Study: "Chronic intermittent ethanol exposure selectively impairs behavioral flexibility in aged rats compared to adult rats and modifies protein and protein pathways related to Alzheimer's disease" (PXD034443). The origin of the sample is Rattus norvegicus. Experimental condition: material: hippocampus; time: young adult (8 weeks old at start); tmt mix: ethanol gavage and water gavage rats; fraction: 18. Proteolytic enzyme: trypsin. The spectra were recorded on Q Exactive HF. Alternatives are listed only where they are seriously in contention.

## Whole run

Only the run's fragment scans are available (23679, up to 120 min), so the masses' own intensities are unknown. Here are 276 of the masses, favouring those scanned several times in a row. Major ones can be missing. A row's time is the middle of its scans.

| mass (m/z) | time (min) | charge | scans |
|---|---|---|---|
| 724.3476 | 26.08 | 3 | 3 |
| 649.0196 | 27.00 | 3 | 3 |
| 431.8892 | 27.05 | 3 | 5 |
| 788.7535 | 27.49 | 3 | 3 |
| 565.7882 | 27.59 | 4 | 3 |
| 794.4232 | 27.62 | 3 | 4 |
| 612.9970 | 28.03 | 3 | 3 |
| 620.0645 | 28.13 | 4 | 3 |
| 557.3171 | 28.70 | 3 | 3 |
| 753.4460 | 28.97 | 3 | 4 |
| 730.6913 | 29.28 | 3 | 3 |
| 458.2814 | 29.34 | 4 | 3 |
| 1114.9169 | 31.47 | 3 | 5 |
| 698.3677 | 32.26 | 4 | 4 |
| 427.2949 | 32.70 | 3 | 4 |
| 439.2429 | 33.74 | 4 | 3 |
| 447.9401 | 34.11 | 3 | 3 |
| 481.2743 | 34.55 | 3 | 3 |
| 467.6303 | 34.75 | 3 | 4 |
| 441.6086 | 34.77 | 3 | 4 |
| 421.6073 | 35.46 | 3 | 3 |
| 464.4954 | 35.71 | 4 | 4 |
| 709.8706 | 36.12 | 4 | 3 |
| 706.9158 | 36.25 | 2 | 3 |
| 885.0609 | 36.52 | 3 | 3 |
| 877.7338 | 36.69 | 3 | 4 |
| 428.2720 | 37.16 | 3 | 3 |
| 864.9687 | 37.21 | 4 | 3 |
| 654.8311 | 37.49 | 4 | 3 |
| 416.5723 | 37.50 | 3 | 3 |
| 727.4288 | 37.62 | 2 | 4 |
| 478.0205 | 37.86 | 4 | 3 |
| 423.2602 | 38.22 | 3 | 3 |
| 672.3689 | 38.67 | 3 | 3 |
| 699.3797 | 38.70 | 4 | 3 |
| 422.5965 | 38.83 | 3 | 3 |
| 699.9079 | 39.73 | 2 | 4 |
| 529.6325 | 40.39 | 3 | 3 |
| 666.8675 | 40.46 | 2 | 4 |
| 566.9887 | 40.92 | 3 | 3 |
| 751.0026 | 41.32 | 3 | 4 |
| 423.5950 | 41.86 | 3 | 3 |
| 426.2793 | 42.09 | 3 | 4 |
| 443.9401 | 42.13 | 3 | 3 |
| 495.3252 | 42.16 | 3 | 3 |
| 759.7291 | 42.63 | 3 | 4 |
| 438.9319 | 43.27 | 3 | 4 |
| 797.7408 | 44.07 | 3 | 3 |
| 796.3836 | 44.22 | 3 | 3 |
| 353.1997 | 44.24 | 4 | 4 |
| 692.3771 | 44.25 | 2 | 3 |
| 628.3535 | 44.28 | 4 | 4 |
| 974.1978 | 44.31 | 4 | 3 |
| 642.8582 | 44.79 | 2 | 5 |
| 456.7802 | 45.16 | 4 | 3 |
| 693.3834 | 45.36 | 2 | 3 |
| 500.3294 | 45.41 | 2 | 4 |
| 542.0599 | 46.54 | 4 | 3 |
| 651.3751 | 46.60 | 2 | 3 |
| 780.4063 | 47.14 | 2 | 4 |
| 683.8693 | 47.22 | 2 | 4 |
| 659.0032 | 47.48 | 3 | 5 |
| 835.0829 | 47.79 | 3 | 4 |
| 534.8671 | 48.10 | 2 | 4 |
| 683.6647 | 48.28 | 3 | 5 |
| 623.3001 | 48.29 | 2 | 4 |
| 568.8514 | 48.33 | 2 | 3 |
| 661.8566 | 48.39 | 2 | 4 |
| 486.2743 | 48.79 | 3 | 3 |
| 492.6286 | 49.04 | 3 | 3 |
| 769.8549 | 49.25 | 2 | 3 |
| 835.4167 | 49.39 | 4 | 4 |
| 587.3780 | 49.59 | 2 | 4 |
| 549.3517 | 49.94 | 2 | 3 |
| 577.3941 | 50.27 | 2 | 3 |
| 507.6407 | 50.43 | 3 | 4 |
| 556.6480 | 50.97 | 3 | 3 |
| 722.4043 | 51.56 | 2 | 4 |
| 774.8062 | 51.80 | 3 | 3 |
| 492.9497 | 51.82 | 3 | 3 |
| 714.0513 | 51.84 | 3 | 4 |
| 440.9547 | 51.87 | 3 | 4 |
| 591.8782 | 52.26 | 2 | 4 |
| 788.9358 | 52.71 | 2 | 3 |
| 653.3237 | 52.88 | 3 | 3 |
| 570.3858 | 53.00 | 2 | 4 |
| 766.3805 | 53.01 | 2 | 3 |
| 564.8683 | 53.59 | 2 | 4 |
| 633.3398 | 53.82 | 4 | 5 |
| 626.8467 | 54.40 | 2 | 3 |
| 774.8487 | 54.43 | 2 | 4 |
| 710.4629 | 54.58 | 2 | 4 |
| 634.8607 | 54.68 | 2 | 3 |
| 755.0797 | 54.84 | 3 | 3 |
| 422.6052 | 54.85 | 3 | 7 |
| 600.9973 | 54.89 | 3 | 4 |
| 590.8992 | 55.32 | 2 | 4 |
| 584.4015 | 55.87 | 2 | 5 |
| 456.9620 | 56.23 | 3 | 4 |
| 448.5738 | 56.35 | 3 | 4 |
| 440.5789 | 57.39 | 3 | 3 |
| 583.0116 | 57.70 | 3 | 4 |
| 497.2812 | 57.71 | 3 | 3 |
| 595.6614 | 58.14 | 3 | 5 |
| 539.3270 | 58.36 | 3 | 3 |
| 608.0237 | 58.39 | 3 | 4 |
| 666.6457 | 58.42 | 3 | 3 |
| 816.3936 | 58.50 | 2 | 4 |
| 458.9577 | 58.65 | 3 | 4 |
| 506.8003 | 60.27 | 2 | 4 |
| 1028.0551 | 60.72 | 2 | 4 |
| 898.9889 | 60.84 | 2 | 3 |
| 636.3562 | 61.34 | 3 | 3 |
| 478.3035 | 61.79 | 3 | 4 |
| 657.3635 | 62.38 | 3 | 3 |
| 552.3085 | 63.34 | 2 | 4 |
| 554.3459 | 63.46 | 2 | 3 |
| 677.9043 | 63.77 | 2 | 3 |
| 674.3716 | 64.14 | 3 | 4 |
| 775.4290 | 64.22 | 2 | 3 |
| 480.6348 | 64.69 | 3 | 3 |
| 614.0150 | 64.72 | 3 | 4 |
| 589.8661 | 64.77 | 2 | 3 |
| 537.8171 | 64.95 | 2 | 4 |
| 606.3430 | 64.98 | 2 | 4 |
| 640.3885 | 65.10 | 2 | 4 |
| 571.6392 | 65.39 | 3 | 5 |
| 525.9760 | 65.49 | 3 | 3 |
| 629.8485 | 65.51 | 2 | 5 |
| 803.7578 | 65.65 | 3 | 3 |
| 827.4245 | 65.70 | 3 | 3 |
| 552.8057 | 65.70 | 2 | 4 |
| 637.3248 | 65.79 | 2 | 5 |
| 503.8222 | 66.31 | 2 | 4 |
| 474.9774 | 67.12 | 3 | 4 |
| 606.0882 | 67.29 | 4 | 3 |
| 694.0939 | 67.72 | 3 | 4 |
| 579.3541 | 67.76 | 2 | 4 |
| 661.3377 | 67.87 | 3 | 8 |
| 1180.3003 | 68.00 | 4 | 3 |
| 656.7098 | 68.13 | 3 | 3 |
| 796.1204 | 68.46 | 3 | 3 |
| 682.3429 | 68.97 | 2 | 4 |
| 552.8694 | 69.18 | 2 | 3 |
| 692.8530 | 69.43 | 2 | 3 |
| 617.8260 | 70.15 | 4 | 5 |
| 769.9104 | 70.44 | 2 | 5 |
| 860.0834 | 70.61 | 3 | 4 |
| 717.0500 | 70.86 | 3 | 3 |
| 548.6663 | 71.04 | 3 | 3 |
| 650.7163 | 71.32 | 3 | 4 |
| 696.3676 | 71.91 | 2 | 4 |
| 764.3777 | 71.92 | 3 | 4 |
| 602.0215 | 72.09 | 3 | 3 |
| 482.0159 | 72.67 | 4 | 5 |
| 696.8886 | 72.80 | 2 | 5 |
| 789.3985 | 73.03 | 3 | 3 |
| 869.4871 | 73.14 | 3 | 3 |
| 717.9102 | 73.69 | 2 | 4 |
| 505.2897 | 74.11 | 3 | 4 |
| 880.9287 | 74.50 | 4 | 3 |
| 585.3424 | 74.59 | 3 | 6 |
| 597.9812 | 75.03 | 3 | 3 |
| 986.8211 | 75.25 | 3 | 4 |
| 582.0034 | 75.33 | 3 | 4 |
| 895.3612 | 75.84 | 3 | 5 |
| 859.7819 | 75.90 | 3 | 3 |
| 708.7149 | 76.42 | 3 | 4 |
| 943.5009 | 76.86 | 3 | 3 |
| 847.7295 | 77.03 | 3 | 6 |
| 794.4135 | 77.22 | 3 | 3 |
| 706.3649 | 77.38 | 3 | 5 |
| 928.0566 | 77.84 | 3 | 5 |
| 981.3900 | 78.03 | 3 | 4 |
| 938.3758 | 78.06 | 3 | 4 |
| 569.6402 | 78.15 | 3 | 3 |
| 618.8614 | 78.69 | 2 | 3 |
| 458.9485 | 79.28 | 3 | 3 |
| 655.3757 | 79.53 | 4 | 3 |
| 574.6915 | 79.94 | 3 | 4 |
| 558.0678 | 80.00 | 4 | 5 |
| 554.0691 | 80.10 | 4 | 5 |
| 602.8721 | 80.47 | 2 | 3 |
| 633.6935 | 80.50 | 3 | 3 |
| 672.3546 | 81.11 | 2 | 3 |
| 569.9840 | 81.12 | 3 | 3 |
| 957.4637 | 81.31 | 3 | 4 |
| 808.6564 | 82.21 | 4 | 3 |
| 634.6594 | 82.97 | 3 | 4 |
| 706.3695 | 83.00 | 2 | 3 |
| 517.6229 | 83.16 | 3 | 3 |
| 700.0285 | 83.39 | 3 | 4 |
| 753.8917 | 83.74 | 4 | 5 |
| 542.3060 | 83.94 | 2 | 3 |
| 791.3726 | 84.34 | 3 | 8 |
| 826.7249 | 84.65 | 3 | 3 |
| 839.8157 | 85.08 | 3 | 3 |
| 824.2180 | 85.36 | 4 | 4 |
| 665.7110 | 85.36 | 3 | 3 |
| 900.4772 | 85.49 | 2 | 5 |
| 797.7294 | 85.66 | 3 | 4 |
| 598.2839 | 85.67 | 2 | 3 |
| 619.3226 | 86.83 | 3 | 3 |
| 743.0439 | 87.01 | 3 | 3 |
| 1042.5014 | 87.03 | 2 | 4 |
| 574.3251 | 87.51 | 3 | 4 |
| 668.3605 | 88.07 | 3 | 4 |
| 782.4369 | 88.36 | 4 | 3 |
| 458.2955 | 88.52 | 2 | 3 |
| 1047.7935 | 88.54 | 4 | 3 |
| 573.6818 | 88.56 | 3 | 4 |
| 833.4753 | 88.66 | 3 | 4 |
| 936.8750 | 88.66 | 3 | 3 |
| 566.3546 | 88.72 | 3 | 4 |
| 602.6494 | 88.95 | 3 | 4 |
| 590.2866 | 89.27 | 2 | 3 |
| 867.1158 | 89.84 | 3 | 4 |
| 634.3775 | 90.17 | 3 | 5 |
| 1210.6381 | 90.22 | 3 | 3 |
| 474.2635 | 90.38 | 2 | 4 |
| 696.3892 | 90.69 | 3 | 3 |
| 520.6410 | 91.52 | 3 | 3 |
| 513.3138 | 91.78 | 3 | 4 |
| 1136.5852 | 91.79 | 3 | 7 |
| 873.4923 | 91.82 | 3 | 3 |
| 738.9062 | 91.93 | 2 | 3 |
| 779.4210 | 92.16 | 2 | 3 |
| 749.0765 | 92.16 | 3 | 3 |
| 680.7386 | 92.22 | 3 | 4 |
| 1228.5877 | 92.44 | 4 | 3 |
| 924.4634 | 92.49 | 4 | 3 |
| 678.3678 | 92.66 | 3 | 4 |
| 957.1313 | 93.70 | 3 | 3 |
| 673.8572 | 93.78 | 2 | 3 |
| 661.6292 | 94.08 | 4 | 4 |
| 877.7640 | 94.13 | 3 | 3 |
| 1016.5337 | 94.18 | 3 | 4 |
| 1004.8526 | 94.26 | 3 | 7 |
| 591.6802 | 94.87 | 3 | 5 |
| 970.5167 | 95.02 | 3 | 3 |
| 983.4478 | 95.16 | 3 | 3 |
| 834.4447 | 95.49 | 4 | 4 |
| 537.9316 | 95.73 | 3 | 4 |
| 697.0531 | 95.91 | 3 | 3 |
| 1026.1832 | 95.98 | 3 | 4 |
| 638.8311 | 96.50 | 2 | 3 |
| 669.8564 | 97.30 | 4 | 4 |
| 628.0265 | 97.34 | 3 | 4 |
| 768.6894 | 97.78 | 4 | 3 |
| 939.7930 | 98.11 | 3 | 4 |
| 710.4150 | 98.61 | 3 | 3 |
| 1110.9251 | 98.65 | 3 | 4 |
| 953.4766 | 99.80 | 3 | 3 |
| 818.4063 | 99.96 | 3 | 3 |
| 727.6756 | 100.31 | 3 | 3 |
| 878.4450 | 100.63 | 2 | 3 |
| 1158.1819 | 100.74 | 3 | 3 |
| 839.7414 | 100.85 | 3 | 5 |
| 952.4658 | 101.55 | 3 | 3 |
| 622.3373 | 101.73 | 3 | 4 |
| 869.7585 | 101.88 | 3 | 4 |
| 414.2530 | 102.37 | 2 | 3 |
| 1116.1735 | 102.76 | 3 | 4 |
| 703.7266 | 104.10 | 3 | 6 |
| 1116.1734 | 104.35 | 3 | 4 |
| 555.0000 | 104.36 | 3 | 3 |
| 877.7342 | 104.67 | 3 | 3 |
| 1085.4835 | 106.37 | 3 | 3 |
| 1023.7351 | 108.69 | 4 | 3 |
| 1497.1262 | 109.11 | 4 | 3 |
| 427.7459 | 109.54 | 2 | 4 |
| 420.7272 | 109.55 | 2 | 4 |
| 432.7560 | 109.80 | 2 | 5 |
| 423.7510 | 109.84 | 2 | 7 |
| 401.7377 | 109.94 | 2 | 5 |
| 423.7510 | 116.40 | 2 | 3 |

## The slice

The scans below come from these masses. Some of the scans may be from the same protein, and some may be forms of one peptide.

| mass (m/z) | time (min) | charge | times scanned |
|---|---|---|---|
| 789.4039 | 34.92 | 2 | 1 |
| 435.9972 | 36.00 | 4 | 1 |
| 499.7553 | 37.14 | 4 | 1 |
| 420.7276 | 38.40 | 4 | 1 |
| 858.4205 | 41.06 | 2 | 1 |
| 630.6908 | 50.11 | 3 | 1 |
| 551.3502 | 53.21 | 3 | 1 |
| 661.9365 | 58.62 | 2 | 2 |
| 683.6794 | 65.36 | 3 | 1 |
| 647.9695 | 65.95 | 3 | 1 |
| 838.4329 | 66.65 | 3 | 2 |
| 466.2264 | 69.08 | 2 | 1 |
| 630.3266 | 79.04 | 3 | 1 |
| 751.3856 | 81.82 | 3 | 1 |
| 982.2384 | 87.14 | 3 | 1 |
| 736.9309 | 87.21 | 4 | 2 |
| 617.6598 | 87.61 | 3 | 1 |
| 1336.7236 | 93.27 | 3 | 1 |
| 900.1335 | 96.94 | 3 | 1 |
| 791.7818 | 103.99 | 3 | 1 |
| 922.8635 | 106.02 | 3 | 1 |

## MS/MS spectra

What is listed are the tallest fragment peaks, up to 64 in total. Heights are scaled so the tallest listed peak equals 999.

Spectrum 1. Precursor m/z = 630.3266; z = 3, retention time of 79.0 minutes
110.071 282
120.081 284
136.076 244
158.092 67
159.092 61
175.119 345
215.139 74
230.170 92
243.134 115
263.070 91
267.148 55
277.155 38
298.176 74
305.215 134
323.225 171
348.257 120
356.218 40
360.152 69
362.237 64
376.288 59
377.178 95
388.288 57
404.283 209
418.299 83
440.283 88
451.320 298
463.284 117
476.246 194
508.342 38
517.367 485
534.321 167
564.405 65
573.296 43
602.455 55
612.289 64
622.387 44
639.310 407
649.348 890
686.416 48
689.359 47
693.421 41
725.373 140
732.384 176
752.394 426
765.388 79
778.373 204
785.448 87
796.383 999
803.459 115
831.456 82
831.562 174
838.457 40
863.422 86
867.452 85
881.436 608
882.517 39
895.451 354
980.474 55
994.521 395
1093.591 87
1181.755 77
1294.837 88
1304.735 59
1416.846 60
Annotated peaks: 175.12 y1 +R, 377.18 y3 +SD, 476.25 y4 +V, 639.31 y5 +Y, 752.39 y6 +L, 881.44 y7 +E, 994.52 y8 +L, 1093.59 y9 +V, 362.24 b1 +(tmtpro)-G, 463.28 b2 +T, 534.32 b3 +A, 649.35 b4 +D, 796.38 b5 +M(ox), 895.45 b6 +V, 158.09 y1-NH3, 360.15 y3-NH3, 863.42 y7-H2O, 732.38 b5-CH4SO, 778.37 b5-H2O, 831.46 b6-CH4SO, 867.45 a6, 215.14 int LE-CO, 243.13 int LE, 263.07 int DM(ox), 277.16 int LY, 356.22 int LEL, 136.08 imm Y, 305.22 cleaved tag
Shortlist: {"(tmtpro)-GTADM(ox)VLELYVSDR": "99%"}

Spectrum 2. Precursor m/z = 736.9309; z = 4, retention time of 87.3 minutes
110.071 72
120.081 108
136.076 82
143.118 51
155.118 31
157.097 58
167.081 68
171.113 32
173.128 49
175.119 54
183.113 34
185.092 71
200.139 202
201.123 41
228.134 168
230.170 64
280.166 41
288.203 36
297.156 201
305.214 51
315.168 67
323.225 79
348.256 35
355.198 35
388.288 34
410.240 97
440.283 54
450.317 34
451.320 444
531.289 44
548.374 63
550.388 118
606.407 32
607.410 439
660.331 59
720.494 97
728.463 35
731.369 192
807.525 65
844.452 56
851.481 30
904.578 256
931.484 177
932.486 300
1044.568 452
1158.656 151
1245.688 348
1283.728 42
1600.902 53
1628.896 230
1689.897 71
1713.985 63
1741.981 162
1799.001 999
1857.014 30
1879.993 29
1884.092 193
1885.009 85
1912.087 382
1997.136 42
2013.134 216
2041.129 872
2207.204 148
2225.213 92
Annotated peaks: 451.32 y1 +K(tmtpro), 550.39 y2 +V, 607.41 y3 +G, 720.49 y4 +L, 807.53 y5 +S, 904.58 y6 +P, 851.48 b6, 1283.73 b9 +YIR, 1628.90 b12 +PTF, 1741.98 b13 +I, 1799.00 b14 +G, 1912.09 b15 +I, 2041.13 b16 +E, 2225.21 b18 +PS, 2207.20 b18-H2O, 1600.90 a12, 1713.99 a13, 1884.09 a15, 2013.13 a16, 143.12 int IG-CO, 157.10 int GV, 167.08 int PS-H2O, 171.11 int IG, 173.13 int SL-CO, 183.11 int SL-H2O, 185.09 int PS, 201.12 int SL, 355.20 int PSLG, 120.08 imm F, 136.08 imm Y, 305.21 cleaved tag
Shortlist: {"(tmtpro)-STSASLYIRPTFIGIEPSLGVK(tmtpro)": "99%"}

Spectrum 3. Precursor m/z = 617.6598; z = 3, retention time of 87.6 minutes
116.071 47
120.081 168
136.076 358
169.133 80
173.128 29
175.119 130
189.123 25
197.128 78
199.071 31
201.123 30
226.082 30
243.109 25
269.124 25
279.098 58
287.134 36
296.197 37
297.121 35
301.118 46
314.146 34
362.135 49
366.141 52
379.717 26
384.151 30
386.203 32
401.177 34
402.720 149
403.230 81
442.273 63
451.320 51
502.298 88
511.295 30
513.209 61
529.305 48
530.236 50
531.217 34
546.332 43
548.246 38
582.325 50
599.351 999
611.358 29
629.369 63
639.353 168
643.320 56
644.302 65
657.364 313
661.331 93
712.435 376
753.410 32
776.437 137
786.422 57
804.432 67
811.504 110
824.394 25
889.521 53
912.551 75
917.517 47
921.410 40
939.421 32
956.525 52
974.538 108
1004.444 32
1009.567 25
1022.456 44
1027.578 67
Annotated peaks: 175.12 y1 +R, 403.23 y3 +VE, 502.30 y4 +V, 599.35 y5 +P, 712.44 y6 +L, 811.50 y7 +V, 912.55 y8 +T, 1027.58 y9 +D, 243.11 b2 +QN, 314.15 b3 +A, 401.18 b4 +S, 548.25 b5 +F, 661.33 b6 +L, 824.39 b7 +Y, 939.42 b8 +D, 287.13 y2-NH3, 386.20 y3-NH3, 582.33 y5-NH3, 1009.57 y9-H2O, 226.08 b2-NH3, 297.12 b3-NH3, 384.15 b4-NH3, 530.24 b5-H2O, 531.22 b5-NH3, 643.32 b6-H2O, 644.30 b6-NH3, 921.41 b8-H2O, 1022.46 b9-H2O, 169.13 int PV-CO, 173.13 int TV-CO, 197.13 int PV, 201.12 int TV, 279.10 int YD, 296.20 int PVV, 120.08 imm F, 136.08 imm Y
Shortlist: {"QNASFLYDTVLPVVER": "99%"}

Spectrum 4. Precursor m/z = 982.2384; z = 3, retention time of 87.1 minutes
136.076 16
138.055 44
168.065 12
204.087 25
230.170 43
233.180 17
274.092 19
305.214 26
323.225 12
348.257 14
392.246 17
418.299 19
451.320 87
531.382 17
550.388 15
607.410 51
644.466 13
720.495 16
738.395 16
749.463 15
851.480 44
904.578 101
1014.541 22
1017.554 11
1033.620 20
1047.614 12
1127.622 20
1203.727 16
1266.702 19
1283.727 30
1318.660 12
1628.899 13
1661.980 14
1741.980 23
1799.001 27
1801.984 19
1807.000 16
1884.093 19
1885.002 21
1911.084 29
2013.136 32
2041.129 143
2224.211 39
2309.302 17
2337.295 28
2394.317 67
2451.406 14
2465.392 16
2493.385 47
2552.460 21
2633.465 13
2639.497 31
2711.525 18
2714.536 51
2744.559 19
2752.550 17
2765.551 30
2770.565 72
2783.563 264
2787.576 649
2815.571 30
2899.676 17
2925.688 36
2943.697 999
Same neutral mass as scan 2, at another charge and at about the same time. The peaks in common include that scan's b13, b14, b16, y1, y2, y3, y4 and y6.
Annotated peaks: 451.32 y1 +K(tmtpro), 550.39 y2 +V, 607.41 y3 +G, 720.50 y4 +L, 904.58 y6 +PS, 1033.62 y7 +E, 1203.73 y9 +GI, 1661.98 y13, 1047.61 y16++ +YIR, 392.25 b1 +(tmtpro)-S, 738.40 b5, 851.48 b6 +L, 1014.54 b7 +Y, 1127.62 b8 +I, 1283.73 b9 +R, 1628.90 b12 +PTF, 1741.98 b13 +I, 1799.00 b14 +G, 2041.13 b16 +IE, 1266.70 b9-NH3, 2013.14 a16, 136.08 imm Y, 305.21 cleaved tag
Shortlist: {"(tmtpro)-STSASLYIRPTFIGIEPSLGVK(tmtpro)": "99%"}

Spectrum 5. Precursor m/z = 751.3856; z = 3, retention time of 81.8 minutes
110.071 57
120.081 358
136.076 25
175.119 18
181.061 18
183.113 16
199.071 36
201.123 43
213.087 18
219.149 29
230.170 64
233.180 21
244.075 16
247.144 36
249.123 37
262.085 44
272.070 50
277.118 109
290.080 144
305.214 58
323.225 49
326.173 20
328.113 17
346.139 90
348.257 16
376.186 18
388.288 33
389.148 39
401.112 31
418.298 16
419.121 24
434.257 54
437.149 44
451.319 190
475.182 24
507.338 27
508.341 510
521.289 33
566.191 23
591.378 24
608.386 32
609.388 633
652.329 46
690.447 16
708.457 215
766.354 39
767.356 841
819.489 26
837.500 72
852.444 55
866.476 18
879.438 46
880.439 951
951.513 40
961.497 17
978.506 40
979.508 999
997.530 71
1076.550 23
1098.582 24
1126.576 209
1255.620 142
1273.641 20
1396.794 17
Annotated peaks: 451.32 y1 +K(tmtpro), 508.34 y2 +G, 609.39 y3 +T, 708.46 y4 +V, 837.50 y5 +E, 997.53 y6 +C(cam), 1273.64 y8 +FE, 434.26 b1 +(tmtpro)-E, 521.29 b2 +S, 652.33 b3 +M, 767.36 b4 +D, 880.44 b5 +I, 979.51 b6 +V, 1126.58 b7 +F, 1255.62 b8 +E, 591.38 y3-H2O, 690.45 y4-H2O, 819.49 y5-H2O, 961.50 b6-H2O, 852.44 a5, 951.51 a6, 1098.58 a7, 183.11 int VT-H2O, 201.12 int VT, 219.15 int VF-CO, 247.14 int VF, 249.12 int FE-CO, 262.09 int EC(cam)-CO, 272.07 int EC(cam)-H2O, 277.12 int FE, 290.08 int EC(cam), 376.19 int VFE, 389.15 int C(cam)EV, 401.11 int EC(cam)E-H2O, 419.12 int EC(cam)E, 437.15 int FEC(cam), 566.19 int FEC(cam)E, 120.08 imm F, 305.21 cleaved tag
Shortlist: {"(tmtpro)-ESMDIVFEC(cam)EVTGK(tmtpro)": "99%"}

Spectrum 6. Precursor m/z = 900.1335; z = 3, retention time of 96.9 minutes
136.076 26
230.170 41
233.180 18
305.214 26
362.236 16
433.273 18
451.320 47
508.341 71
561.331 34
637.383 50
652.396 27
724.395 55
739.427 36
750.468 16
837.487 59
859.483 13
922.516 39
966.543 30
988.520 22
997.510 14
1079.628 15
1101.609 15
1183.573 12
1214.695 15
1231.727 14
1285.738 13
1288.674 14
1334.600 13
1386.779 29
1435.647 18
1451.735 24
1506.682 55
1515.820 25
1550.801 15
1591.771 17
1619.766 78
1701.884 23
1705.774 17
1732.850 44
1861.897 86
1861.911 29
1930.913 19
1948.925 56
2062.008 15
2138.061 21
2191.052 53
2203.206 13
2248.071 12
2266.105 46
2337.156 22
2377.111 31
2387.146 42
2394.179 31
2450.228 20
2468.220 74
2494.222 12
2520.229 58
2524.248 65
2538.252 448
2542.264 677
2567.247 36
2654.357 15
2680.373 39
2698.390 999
Annotated peaks: 451.32 y1 +K(tmtpro), 508.34 y2 +G, 637.38 y3 +E, 750.47 y4 +I, 966.54 y6 +ES, 1079.63 y7 +I, 1515.82 y11, 1701.88 y13 +GE, 1861.91 y14 +C(cam), 2138.06 y16 +YI, 2266.11 y18 +GA, 2337.16 y19 +A, 362.24 b1 +(tmtpro)-G, 433.27 b2 +A, 561.33 b4 +GA, 724.40 b5 +Y, 997.51 b7 +IC(cam), 1183.57 b9 +GE, 1334.60 b10 +E(na), 1435.65 b11 +T, 1506.68 b12 +A, 1619.77 b13 +L, 1732.85 b14 +I, 1861.90 b15 +E, 1948.93 b16 +S, 2062.01 b17 +I, 2191.05 b18 +E, 2248.07 b19 +G, 1930.91 b16-H2O, 1591.77 a13, 2698.39 precursor, 136.08 imm Y, 305.21 cleaved tag
Shortlist: {"(tmtpro)-GAGAYIC(cam)GEETALIESIEGK(tmtpro) plus a sodium ion in place of a proton (+21.982 Da), site not determined": "90%"}

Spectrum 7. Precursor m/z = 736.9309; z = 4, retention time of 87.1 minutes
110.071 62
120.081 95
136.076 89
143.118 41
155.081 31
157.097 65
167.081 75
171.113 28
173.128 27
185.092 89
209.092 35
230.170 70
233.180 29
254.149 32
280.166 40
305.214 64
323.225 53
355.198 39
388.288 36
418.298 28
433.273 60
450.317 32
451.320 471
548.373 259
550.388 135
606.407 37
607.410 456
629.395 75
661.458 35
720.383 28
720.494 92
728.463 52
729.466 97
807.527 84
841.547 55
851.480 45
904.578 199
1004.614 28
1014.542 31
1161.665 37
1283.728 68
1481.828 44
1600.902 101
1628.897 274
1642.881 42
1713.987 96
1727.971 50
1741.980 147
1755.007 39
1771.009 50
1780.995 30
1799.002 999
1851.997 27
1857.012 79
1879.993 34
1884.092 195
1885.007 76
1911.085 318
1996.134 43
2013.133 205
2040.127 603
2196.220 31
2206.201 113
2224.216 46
Same precursor as scan 2 and at about the same time. Recurring here: scan 2's b13, b14, y1, y2, y3, y4, y5 and y6.
Annotated peaks: 451.32 y1 +K(tmtpro), 550.39 y2 +V, 607.41 y3 +G, 720.49 y4 +L, 807.53 y5 +S, 904.58 y6 +P, 851.48 b6, 1014.54 b7 +Y, 1283.73 b9 +IR, 1481.83 b11 +PT, 1628.90 b12 +F, 1741.98 b13 +I, 1799.00 b14 +G, 720.38 b5-H2O, 1781.00 b14-H2O, 1600.90 a12, 1713.99 a13, 1771.01 a14, 143.12 int IG-CO, 157.10 int GV, 167.08 int PS-H2O, 171.11 int IG, 185.09 int PS, 355.20 int PSLG, 120.08 imm F, 136.08 imm Y, 305.21 cleaved tag
Shortlist: {"(tmtpro)-STSASLYIRPTFIGIEPSLGVK(tmtpro)": "99%"}

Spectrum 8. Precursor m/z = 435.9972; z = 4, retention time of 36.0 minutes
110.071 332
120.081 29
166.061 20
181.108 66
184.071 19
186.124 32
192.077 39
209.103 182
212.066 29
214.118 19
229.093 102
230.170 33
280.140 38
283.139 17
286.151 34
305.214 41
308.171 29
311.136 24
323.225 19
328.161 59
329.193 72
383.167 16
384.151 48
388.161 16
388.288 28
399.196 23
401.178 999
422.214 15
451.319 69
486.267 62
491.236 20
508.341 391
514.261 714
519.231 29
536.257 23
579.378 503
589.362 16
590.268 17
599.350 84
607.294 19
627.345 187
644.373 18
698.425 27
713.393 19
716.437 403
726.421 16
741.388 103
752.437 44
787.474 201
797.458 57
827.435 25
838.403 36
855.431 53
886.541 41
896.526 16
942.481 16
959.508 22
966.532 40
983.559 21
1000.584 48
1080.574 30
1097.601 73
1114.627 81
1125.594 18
Annotated peaks: 451.32 y1 +K(tmtpro), 508.34 y2 +G, 579.38 y3 +A, 716.44 y4 +H, 787.47 y5 +A, 886.54 y6 +V, 1000.58 y7 +N, 1114.63 y8 +N, 286.15 b2 +RE, 401.18 b3 +D, 514.26 b4 +L, 627.35 b5 +L, 741.39 b6 +N, 855.43 b7 +N, 698.43 y4-H2O, 983.56 y7-NH3, 1097.60 y8-NH3, 383.17 b3-H2O, 384.15 b3-NH3, 838.40 b7-NH3, 486.27 a4, 599.35 a5, 713.39 a6, 827.44 a7, 181.11 int AH-CO, 186.12 int NV-CO, 209.10 int AH, 214.12 int NV, 229.09 int NN, 280.14 int AHA, 308.17 int VAH, 328.16 int NNV, 399.20 int NNVA, 422.21 int NVAH, 110.07 imm H, 305.21 cleaved tag
Shortlist: {"REDLLNNVAHAGK(tmtpro)": "99%"}

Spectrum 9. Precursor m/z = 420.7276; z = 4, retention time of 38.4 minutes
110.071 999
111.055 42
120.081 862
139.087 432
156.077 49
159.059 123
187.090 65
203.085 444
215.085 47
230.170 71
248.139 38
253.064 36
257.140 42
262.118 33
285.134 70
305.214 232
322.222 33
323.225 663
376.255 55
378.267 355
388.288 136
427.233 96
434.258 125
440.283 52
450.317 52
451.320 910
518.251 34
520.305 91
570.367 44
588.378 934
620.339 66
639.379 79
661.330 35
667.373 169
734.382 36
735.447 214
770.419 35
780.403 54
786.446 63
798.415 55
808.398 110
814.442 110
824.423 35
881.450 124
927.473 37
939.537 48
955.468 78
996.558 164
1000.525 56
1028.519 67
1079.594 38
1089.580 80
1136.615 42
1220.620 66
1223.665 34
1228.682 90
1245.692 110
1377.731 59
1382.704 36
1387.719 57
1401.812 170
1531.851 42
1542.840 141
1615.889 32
Annotated peaks: 451.32 y1 +K(tmtpro), 588.38 y2 +H, 735.45 y3 +F, 939.54 y5 +GF, 996.56 y6 +G, 570.37 y2-H2O, 1079.59 y7-H2O, 620.34 b3-CH4SO, 734.38 b5-CH4SO, 881.45 b6-CH4SO, 1028.52 b7-CH4SO, 257.14 int FH-CO, 262.12 int GGF, 285.13 int FH, 110.07 imm H, 120.08 imm F, 305.21 cleaved tag
Shortlist: {"(tmtpro)-M(ox)MTGGFFHK(tmtpro)": "65%", "(tmtpro)-MM(ox)TGGFFHK(tmtpro)": "35%"}
Localization is not certain.

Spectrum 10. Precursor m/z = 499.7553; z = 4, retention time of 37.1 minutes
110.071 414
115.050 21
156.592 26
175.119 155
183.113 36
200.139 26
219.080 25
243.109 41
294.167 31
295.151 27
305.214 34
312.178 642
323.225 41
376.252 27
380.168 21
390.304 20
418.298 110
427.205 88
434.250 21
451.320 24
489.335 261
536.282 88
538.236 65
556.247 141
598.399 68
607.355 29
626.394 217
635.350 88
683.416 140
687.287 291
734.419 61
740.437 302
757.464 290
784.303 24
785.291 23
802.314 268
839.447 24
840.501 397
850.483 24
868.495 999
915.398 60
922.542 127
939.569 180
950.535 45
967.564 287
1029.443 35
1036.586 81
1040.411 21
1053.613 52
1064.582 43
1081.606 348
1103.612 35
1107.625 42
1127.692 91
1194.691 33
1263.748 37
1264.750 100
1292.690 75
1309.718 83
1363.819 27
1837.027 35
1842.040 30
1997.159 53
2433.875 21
Annotated peaks: 175.12 y1 +R, 312.18 y2 +H, 156.59 y2++, 427.21 y3 +D, 556.25 y4 +E, 687.29 y5 +M, 802.31 y6 +D, 915.40 y7 +L, 1029.44 y8 +N, 418.30 b1 +(tmtpro)-L, 489.34 b2 +A, 626.39 b3 +H, 683.42 b4 +G, 740.44 b5 +G, 868.50 b6 +Q, 967.56 b7 +V, 1081.61 b8 +N, 1194.69 b9 +L, 1309.72 b10 +D, 294.17 y2-H2O, 295.15 y2-NH3, 538.24 y4-H2O, 784.30 y6-H2O, 785.29 y6-NH3, 850.48 b6-H2O, 950.54 b7-NH3, 1064.58 b8-NH3, 1292.69 b10-NH3, 390.30 a1, 598.40 a3, 840.50 a6, 939.57 a7, 1053.61 a8, 115.05 int GG, 243.11 int GGQ, 380.17 int HGGQ, 110.07 imm H, 305.21 cleaved tag
Shortlist: {"(tmtpro)-LAHGGQVNLDMEDHR": "99%"}

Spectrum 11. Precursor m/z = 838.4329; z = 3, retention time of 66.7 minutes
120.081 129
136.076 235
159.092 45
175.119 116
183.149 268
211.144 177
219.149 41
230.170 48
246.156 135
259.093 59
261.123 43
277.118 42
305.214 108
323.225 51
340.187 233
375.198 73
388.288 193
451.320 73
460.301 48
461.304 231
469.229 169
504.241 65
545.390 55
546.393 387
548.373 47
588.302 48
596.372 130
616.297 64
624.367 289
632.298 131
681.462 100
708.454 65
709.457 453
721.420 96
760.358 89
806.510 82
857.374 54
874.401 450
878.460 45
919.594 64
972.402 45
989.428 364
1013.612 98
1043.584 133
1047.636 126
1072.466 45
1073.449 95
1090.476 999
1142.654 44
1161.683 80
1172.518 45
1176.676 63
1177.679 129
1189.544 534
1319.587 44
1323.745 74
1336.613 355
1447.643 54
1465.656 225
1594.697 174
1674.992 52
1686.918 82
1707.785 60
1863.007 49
Annotated peaks: 175.12 y1 +R, 246.16 y2 +A, 375.20 y3 +E, 504.24 y4 +E, 632.30 y5 +Q, 760.36 y6 +Q, 874.40 y7 +N, 989.43 y8 +D, 1090.48 y9 +T, 1189.54 y10 +V, 1336.61 y11 +F, 1465.66 y12 +E, 1594.70 y13 +E, 1707.79 y14 +L, 546.39 b2 +LK(tmtpro), 709.46 b3 +Y, 806.51 b4 +P, 919.59 b5 +L, 460.30 b5++, 1177.68 b7 +EE, 857.37 y7-NH3, 972.40 y8-NH3, 1072.47 y9-H2O, 1073.45 y9-NH3, 1172.52 y10-NH3, 1319.59 y11-NH3, 1447.64 y12-H2O, 681.46 a3, 183.15 int PL-CO, 211.14 int PL, 259.09 int EE, 261.12 int YP, 277.12 int EF, 340.19 int PLE, 469.23 int PLEE, 596.37 int K(tmtpro)Y, 616.30 int PLEEF, 120.08 imm F, 136.08 imm Y, 305.21 cleaved tag
Shortlist: {"LK(tmtpro)YPLEEFVTDNQQEEAR": "98%"}

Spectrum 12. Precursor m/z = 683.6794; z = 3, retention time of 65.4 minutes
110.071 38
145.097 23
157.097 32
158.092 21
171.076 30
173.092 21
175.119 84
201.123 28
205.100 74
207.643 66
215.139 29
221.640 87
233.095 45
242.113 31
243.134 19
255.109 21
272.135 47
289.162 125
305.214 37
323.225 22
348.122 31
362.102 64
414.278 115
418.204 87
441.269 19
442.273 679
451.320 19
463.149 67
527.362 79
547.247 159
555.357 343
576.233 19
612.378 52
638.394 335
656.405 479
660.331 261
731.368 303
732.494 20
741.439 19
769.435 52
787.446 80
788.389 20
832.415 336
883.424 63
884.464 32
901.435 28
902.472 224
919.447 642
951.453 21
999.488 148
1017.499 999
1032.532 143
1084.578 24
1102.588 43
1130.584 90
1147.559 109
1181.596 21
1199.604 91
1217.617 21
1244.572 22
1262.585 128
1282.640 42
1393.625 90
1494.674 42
Annotated peaks: 175.12 y1 +R, 289.16 y2 +N, 418.20 y3 +E, 547.25 y4 +E, 660.33 y5 +L, 731.37 y6 +A, 832.42 y7 +T, 919.45 y8 +S, 1032.53 y9 +L, 1147.56 y10 +D, 1262.59 y11 +D, 1393.63 y12 +M, 1494.67 y13 +T, 442.27 b1 +(tmtpro)-H, 221.64 b1++, 555.36 b2 +I, 656.41 b3 +T, 787.45 b4 +M, 902.47 b5 +D, 1017.50 b6 +D, 1130.58 b7 +L, 1217.62 b8 +S, 158.09 y1-NH3, 272.14 y2-NH3, 901.44 y8-H2O, 1244.57 y11-H2O, 638.39 b3-H2O, 769.44 b4-H2O, 884.46 b5-H2O, 999.49 b6-H2O, 1199.60 b8-H2O, 414.28 a1, 527.36 a2, 1102.59 a7, 145.10 int TA-CO, 173.09 int TA, 201.12 int LS, 205.10 int TM-CO, 215.14 int IT, 233.10 int TM, 243.13 int LE, 348.12 int TMD, 362.10 int MDD, 463.15 int TMDD, 110.07 imm H, 305.21 cleaved tag
Shortlist: {"(tmtpro)-HITMDDLSTALEENR": "99%"}

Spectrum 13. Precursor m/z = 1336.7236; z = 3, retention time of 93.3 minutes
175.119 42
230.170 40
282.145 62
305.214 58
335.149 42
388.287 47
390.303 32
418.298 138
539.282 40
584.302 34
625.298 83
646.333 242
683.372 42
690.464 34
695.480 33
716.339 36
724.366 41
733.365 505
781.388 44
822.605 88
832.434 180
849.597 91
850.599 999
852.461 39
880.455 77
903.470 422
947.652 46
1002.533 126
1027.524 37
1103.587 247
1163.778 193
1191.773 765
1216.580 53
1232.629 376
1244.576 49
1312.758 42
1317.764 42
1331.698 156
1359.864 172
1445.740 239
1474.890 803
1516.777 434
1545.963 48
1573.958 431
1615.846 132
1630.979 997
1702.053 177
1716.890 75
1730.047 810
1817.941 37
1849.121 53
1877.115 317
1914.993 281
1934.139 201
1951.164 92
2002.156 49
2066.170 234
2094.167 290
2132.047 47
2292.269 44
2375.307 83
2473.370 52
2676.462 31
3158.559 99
Annotated peaks: 175.12 y1 +R, 335.15 y2 +C(cam), 646.33 y5 +PTI, 733.37 y6 +S, 832.43 y7 +V, 903.47 y8 +A, 1002.53 y9 +V, 1103.59 y10 +T, 1232.63 y11 +E, 1331.70 y12 +V, 1445.74 y13 +N, 1516.78 y14 +A, 1615.85 y15 +V, 1716.89 y16 +T, 1817.94 y17 +T, 1914.99 y18 +P, 2132.05 y20 +GC(cam), 3158.56 y30, 418.30 b1 +(tmtpro)-L, 850.60 b2 +K(tmtpro), 947.65 b3 +P, 1191.77 b5 +PF, 1359.86 b7 +PA, 1474.89 b8 +D, 1573.96 b9 +V, 1630.98 b10 +G, 1730.05 b11 +V, 1877.12 b12 +F, 1934.14 b13 +G, 2094.17 b14 +C(cam), 2292.27 b16 +PT, 716.34 y6-NH3, 2375.31 b17-H2O, 390.30 a1, 822.61 a2, 1163.78 a5, 1545.96 a9, 1702.05 a11, 1849.12 a12, 2066.17 a14, 539.28 int PADVGV, 584.30 int PTTVAN, 625.30 int PPFPAD, 305.21 cleaved tag
Shortlist: {"(tmtpro)-LK(tmtpro)PPFPADVGVFGC(cam)PTTVANVETVAVSPTIC(cam)R": "99%"}

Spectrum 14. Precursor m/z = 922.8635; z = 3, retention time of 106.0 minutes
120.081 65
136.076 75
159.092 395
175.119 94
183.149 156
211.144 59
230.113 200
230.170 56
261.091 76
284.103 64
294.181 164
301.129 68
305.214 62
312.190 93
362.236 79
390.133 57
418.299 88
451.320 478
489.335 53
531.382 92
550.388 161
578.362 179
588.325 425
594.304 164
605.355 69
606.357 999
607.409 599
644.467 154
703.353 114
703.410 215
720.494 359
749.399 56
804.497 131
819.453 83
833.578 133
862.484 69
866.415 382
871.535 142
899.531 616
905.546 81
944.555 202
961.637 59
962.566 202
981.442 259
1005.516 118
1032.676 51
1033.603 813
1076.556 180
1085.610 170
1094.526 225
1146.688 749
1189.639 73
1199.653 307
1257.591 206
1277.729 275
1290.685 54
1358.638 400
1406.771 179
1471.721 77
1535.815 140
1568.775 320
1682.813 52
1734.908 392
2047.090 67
Annotated peaks: 451.32 y1 +K(tmtpro), 550.39 y2 +V, 607.41 y3 +G, 720.49 y4 +L, 833.58 y5 +L, 961.64 y6 +Q, 1032.68 y7 +A, 418.30 b1 +(tmtpro)-I, 531.38 b2 +L, 644.47 b3 +L, 804.50 b4 +C(cam), 905.55 b5 +T, 962.57 b6 +G, 1033.60 b7 +A, 1146.69 b8 +I, 1277.73 b9 +M, 1406.77 b10 +E, 1535.82 b11 +E, 1734.91 b13 +QA, 2047.09 b16 +AQL, 944.56 b6-H2O, 230.11 int TGA, 261.09 int ME, 390.13 int MEE, 305.21 cleaved tag
Shortlist: {"(tmtpro)-ILLC(cam)TGAIMEEQAAQLLGVK(tmtpro)": "99%"}

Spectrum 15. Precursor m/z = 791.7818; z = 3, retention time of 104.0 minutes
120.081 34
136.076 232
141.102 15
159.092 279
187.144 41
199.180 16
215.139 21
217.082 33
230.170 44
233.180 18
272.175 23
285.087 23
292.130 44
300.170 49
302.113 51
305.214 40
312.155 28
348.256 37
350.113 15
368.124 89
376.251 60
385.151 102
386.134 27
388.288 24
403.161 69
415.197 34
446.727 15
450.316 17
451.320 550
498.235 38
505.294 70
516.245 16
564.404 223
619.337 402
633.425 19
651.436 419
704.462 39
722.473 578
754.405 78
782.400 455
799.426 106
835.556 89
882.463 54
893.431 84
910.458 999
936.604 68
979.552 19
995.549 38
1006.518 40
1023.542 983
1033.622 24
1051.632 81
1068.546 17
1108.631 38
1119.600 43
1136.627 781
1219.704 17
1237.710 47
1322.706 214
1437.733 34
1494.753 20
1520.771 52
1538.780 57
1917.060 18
Annotated peaks: 451.32 y1 +K(tmtpro), 564.40 y2 +L, 651.44 y3 +S, 722.47 y4 +A, 835.56 y5 +I, 936.60 y6 +T, 1051.63 y7 +D, 1237.71 y8 +W, 376.25 b1 +(tmtpro)-A, 505.29 b2 +E, 619.34 b3 +N, 782.40 b4 +Y, 910.46 b5 +Q, 1023.54 b6 +L, 1136.63 b7 +L, 1322.71 b8 +W, 1437.73 b9 +D, 1538.78 b10 +T, 633.43 y3-H2O, 704.46 y4-H2O, 1033.62 y7-H2O, 1219.70 y8-H2O, 893.43 b5-NH3, 1006.52 b6-NH3, 1119.60 b7-NH3, 1520.77 b10-H2O, 348.26 a1, 754.41 a4, 882.46 a5, 995.55 a6, 1108.63 a7, 187.14 int TI-CO, 215.14 int TI, 217.08 int DT, 272.18 int LW-CO, 292.13 int YQ, 300.17 int LW, 302.11 int WD, 385.15 int WDT-H2O, 403.16 int WDT, 415.20 int LWD, 516.25 int LWDT, 136.08 imm Y, 159.09 imm W, 305.21 cleaved tag
Shortlist: {"(tmtpro)-AENYQLLWDTIASLK(tmtpro)": "99%"}

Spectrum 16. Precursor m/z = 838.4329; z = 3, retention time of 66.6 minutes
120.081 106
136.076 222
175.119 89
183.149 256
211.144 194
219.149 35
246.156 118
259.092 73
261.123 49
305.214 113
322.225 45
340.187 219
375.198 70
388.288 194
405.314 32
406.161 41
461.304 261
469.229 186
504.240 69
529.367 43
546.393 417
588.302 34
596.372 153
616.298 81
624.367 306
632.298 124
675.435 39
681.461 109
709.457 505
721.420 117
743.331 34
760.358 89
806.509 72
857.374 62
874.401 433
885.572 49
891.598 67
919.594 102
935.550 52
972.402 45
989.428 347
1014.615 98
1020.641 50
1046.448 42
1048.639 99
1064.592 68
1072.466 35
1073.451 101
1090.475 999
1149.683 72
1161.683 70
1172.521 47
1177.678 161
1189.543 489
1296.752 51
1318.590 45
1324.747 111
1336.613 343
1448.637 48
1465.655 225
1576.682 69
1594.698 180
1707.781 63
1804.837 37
The same precursor as scan 11 and at about the same time. The peaks in common include scan 11's y7, y8, y9, y10, y11, y12, y13 and y14.
Annotated peaks: 175.12 y1 +R, 246.16 y2 +A, 375.20 y3 +E, 504.24 y4 +E, 632.30 y5 +Q, 760.36 y6 +Q, 874.40 y7 +N, 989.43 y8 +D, 1090.48 y9 +T, 1189.54 y10 +V, 1336.61 y11 +F, 1465.66 y12 +E, 1594.70 y13 +E, 1707.78 y14 +L, 1804.84 y15 +P, 546.39 b2 +LK(tmtpro), 709.46 b3 +Y, 806.51 b4 +P, 919.59 b5 +L, 1048.64 b6 +E, 1177.68 b7 +E, 1324.75 b8 +F, 743.33 y6-NH3, 857.37 y7-NH3, 972.40 y8-NH3, 1072.47 y9-H2O, 1073.45 y9-NH3, 1172.52 y10-NH3, 1318.59 y11-H2O, 1448.64 y12-NH3, 1576.68 y13-H2O, 529.37 b2-NH3, 681.46 a3, 891.60 a5, 1020.64 a6, 1149.68 a7, 1296.75 a8, 183.15 int PL-CO, 211.14 int PL, 259.09 int EE, 261.12 int YP, 340.19 int PLE, 406.16 int EEF, 469.23 int PLEE, 596.37 int K(tmtpro)Y, 616.30 int PLEEF, 120.08 imm F, 136.08 imm Y, 305.21 cleaved tag
Shortlist: {"LK(tmtpro)YPLEEFVTDNQQEEAR": "99%"}

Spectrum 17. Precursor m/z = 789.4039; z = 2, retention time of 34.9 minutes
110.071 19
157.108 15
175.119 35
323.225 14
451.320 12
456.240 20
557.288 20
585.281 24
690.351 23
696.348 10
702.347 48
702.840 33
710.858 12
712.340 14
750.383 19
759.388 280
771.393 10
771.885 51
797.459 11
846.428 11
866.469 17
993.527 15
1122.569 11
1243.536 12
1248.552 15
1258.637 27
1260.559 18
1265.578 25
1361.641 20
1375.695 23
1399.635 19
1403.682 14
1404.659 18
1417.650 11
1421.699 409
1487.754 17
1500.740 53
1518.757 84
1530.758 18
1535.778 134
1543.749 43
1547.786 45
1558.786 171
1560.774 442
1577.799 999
Annotated peaks: 175.12 y1 +R, 690.35 y6, 993.53 y8 +FR, 1122.57 y9 +E, 456.24 b1 +(tmtpro)-E(na), 585.28 b2 +E, 1403.68 b9, 702.35 b9++, 157.11 y1-H2O, 557.29 a2, 1375.70 a9, 1577.80 precursor
Shortlist: {"(tmtpro)-EEFRPSAPYR with a sodium ion in place of a proton (+21.982 Da) (unlocalised)": "40%", "something unlisted": "60%"}

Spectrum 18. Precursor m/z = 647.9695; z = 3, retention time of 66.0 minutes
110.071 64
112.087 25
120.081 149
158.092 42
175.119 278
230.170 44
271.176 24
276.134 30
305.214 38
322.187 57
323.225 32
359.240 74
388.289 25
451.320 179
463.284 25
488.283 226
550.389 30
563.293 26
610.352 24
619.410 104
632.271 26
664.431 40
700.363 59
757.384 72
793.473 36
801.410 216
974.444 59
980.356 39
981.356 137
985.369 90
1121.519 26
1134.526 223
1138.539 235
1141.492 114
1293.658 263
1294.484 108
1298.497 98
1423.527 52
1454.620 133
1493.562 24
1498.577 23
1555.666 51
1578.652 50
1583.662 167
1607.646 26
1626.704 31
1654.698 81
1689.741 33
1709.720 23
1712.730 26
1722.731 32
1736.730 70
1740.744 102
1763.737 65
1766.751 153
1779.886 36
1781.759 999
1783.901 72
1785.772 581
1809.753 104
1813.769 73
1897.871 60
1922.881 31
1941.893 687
Annotated peaks: 175.12 y1 +R, 359.24 y3 +AI, 488.28 y4 +E, 700.36 y6 +PD, 801.41 y7 +T, 463.28 b2 +(tmtpro)-GT, 610.35 b3 +F, 1141.49 b7, 1454.62 b10 +TPD, 1583.66 b11 +E, 1654.70 b12 +A, 158.09 y1-NH3, 271.18 y2-NH3, 1555.67 a11, 1626.70 a12, 1941.89 precursor, 112.09 imm R-NH3, 120.08 imm F, 305.21 cleaved tag
Shortlist: {"(tmtpro)-GTFC(cam)SFDTPDEAIR with a sodium ion in place of a proton (+21.982 Da) (unlocalised)": "90%"}

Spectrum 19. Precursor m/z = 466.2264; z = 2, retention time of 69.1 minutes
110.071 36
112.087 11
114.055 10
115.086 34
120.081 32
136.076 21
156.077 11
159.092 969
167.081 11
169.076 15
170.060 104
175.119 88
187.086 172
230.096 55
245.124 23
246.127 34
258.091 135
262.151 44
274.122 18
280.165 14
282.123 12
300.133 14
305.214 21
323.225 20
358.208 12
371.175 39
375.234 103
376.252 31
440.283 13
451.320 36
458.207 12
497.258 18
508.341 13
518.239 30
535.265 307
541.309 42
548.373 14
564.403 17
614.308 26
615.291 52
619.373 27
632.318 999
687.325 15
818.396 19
Annotated peaks: 175.12 y1 +R, 262.15 y2 +S, 375.23 y3 +I, 535.27 y4 +C(cam), 632.32 y5 +P, 818.40 y6 +W, 114.06 b1 +(ac)-A, 300.13 b2 +W, 245.12 y2-NH3, 358.21 y3-NH3, 518.24 y4-NH3, 614.31 y5-H2O, 615.29 y5-NH3, 282.12 b2-H2O, 230.10 int PC(cam)-CO, 246.13 int C(cam)I-CO, 258.09 int PC(cam), 274.12 int C(cam)I, 371.18 int PC(cam)I, 458.21 int PC(cam)IS, 112.09 imm R-NH3, 159.09 imm W
Shortlist: {"(ac)-AWPC(cam)ISR": "99%"}

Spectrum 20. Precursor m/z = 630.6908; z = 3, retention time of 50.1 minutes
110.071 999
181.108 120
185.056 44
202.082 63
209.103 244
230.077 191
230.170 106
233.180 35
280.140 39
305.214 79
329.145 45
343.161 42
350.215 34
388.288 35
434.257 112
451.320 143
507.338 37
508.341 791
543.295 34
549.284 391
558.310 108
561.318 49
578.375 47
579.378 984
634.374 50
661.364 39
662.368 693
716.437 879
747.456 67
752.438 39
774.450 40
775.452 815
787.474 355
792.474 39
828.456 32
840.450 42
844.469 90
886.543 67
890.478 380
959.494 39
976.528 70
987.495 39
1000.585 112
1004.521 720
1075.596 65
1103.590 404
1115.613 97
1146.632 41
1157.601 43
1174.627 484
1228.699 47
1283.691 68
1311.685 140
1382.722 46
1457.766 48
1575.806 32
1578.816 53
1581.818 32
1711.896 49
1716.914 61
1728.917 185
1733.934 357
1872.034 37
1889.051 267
Compared with scan 8, the neutral mass is about 149.09 Da heavier. Shared peaks include scan 8's y1, y2, y3, y4, y5, y6 and y7. Moved by the same mass: scan 8's b6 to 890.48 (b5 here), b7 to 1004.52 (b6 here).
Annotated peaks: 451.32 y1 +K(tmtpro), 508.34 y2 +G, 579.38 y3 +A, 716.44 y4 +H, 787.47 y5 +A, 886.54 y6 +V, 1000.59 y7 +N, 1115.61 y8 +N(deam), 558.31 y8++, 1228.70 y9 +L, 434.26 b1 +(tmtpro)-E, 549.28 b2 +D, 662.37 b3 +L, 775.45 b4 +L, 890.48 b5 +N(deam), 1004.52 b6 +N, 1103.59 b7 +V, 1174.63 b8 +A, 1311.69 b9 +H, 1382.72 b10 +A, 987.50 b6-NH3, 1157.60 b8-NH3, 634.37 a3, 747.46 a4, 976.53 a6, 1075.60 a7, 1146.63 a8, 1283.69 a9, 181.11 int AH-CO, 202.08 int N(deam)N-CO, 209.10 int AH, 230.08 int N(deam)N, 280.14 int AHA, 329.15 int N(deam)NV, 343.16 int LN(deam)N, 110.07 imm H, 305.21 cleaved tag
Shortlist: {"(tmtpro)-EDLLN(deam)NVAHAGK(tmtpro)": "99%"}

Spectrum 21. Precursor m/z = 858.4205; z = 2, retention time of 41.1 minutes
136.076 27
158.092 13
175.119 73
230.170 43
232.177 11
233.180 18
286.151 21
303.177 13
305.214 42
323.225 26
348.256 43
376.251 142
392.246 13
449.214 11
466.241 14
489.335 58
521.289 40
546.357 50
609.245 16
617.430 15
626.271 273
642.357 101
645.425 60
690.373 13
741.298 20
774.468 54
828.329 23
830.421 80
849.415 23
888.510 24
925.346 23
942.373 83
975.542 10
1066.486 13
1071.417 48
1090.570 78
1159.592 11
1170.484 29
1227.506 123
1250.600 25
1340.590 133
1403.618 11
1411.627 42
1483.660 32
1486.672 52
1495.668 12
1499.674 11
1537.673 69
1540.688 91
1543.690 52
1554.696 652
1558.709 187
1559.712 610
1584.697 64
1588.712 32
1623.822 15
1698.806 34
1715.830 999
Annotated peaks: 175.12 y1 +R, 303.18 y2 +Q, 466.24 y3 +Y, 626.27 y4 +C(cam), 741.30 y5 +D, 828.33 y6 +S, 942.37 y7 +N, 1071.42 y8 +E, 1170.48 y9 +V, 1227.51 y10 +G, 1340.59 y11 +L, 376.25 b1 +(tmtpro)-A, 489.34 b2 +L, 546.36 b3 +G, 645.43 b4 +V, 774.47 b5 +E, 888.51 b6 +N, 975.54 b7 +S, 1090.57 b8 +D, 1250.60 b9 +C(cam), 158.09 y1-NH3, 286.15 y2-NH3, 449.21 y3-NH3, 609.25 y4-NH3, 925.35 y7-NH3, 348.26 a1, 617.43 a4, 849.42 precursor-H2O++, 1715.83 precursor, 136.08 imm Y, 305.21 cleaved tag
Shortlist: {"(tmtpro)-ALGVENSDC(cam)YQR": "99%"}

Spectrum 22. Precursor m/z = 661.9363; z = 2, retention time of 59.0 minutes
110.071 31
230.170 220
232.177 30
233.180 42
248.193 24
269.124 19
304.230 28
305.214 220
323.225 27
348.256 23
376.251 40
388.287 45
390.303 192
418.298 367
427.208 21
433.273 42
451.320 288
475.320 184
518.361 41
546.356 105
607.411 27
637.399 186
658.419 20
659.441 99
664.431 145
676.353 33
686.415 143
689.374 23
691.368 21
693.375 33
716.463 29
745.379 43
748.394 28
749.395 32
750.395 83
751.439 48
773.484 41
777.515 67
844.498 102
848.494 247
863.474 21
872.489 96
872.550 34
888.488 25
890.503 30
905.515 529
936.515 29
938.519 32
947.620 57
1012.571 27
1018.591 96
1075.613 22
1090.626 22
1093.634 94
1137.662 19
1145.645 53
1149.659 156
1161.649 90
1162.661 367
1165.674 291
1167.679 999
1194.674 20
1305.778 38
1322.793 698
Annotated peaks: 451.32 y1 +K(tmtpro), 607.41 y3 +GV, 664.43 y4 +G, 777.52 y5 +I, 947.62 y7 +GL, 376.25 b1 +(tmtpro)-A, 433.27 b2 +G, 546.36 b3 +L, 659.44 b4 +I, 716.46 b5 +G, 773.48 b6 +G, 872.55 b7 +V, 348.26 a1, 518.36 a3, 305.21 cleaved tag
Shortlist: {"(tmtpro)-AGLIGGVK(tmtpro)": "90%"}

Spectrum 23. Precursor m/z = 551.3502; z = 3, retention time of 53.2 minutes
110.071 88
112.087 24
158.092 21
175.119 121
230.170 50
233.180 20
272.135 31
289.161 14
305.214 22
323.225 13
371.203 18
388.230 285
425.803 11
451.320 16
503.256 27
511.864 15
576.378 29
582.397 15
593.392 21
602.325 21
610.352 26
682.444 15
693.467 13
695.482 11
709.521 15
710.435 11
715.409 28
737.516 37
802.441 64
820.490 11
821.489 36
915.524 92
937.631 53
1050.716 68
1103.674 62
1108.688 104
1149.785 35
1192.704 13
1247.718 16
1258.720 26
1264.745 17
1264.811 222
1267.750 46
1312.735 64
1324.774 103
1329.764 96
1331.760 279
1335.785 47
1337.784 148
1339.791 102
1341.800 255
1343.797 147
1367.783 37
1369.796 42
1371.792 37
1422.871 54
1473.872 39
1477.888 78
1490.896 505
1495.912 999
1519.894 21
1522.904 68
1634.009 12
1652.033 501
Annotated peaks: 175.12 y1 +R, 289.16 y2 +N, 388.23 y3 +V, 503.26 y4 +D, 602.33 y5 +V, 715.41 y6 +L, 802.44 y7 +S, 915.52 y8 +L, 737.52 b1 +(tmtpro)-K(tmtpro), 425.80 b2++ +L, 937.63 b3 +S, 1050.72 b4 +L, 1149.79 b5 +V, 1264.81 b6 +D, 682.44 b7++ +V, 158.09 y1-NH3, 272.14 y2-NH3, 371.20 y3-NH3, 709.52 a1, 1652.03 precursor, 112.09 imm R-NH3, 305.21 cleaved tag
Shortlist: {"(tmtpro)-K(tmtpro)LSLVDVNR": "99%"}

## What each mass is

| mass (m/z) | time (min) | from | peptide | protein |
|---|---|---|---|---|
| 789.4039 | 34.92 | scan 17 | (tmtpro)-EEFRPSAPYR with a sodium ion in place of a proton (+21.982 Da); the site is not settled (only a guess) | Abat, if the peptide is right |
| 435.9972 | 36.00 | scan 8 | REDLLNNVAHAGK(tmtpro) | Abat |
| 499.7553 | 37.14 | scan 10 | (tmtpro)-LAHGGQVNLDMEDHR | Nsfl1c |
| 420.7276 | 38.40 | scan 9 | (tmtpro)-M(ox)MTGGFFHK(tmtpro) (site uncertain) | Abat |
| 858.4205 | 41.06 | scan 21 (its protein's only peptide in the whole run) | (tmtpro)-ALGVENSDC(cam)YQR | Major facilitator superfamily domain-containing 4A (A6IC41) (rests on one peptide) |
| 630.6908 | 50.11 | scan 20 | (tmtpro)-EDLLN(deam)NVAHAGK(tmtpro) | Abat |
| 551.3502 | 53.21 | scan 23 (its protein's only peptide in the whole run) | (tmtpro)-K(tmtpro)LSLVDVNR | Spryd4 (rests on one peptide) |
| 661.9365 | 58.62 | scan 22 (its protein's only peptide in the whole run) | (tmtpro)-AGLIGGVK(tmtpro) | Ddc (rests on one peptide) |
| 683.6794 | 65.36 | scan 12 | (tmtpro)-HITMDDLSTALEENR | Bcat1 |
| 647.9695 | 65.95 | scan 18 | (tmtpro)-GTFC(cam)SFDTPDEAIR and a sodium ion in place of a proton (+21.982 Da), position not fixed by the fragments | Abat |
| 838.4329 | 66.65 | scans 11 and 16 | LK(tmtpro)YPLEEFVTDNQQEEAR | Abat |
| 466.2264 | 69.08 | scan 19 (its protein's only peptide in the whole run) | (ac)-AWPC(cam)ISR | Map6d1 (rests on one peptide) |
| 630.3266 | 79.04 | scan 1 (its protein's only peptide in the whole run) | (tmtpro)-GTADM(ox)VLELYVSDR | Nars1 (rests on one peptide) |
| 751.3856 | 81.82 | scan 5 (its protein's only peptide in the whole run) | (tmtpro)-ESMDIVFEC(cam)EVTGK(tmtpro) | Neo1 (rests on one peptide) |
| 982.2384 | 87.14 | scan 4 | (tmtpro)-STSASLYIRPTFIGIEPSLGVK(tmtpro) | Bcat1 |
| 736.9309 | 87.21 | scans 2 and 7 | (tmtpro)-STSASLYIRPTFIGIEPSLGVK(tmtpro) | Bcat1 |
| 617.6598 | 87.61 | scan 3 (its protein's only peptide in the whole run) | QNASFLYDTVLPVVER | Exoc8 (rests on one peptide) |
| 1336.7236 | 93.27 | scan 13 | (tmtpro)-LK(tmtpro)PPFPADVGVFGC(cam)PTTVANVETVAVSPTIC(cam)R | Ndufv1 |
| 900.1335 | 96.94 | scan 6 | (tmtpro)-GAGAYIC(cam)GEETALIESIEGK(tmtpro) plus a sodium ion in place of a proton (+21.982 Da), site not determined | Ndufv1 |
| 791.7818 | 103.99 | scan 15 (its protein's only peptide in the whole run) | (tmtpro)-AENYQLLWDTIASLK(tmtpro) | Dlg2 (rests on one peptide) |
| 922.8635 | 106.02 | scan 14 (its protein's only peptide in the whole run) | (tmtpro)-ILLC(cam)TGAIMEEQAAQLLGVK(tmtpro) | EEF1A lysine methyltransferase 1 (A6KHC3) (rests on one peptide) |

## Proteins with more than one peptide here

- Scans 2, 4, 7 and 12: 2 peptides of Branched-chain-amino-acid aminotransferase, cytosolic (Bcat1, P54690). These scans cover residues 180-201 and 335-349 of its 411 residues.
- Scans 6 and 13: 2 peptides of NADH dehydrogenase [ubiquinone] flavoprotein 1, mitochondrial (Ndufv1, A0A8I6ALF5). These scans cover residues 200-219 and 225-256 of its 464 residues.
- Scans 8, 9, 11, 16, 18 and 20: 5 peptides of 4-aminobutyrate aminotransferase, mitochondrial (Abat, P50554). These scans cover residues 251-268, 359-367, 401-413 and 437-450 of its 500 residues. Scan 17 may belong here too.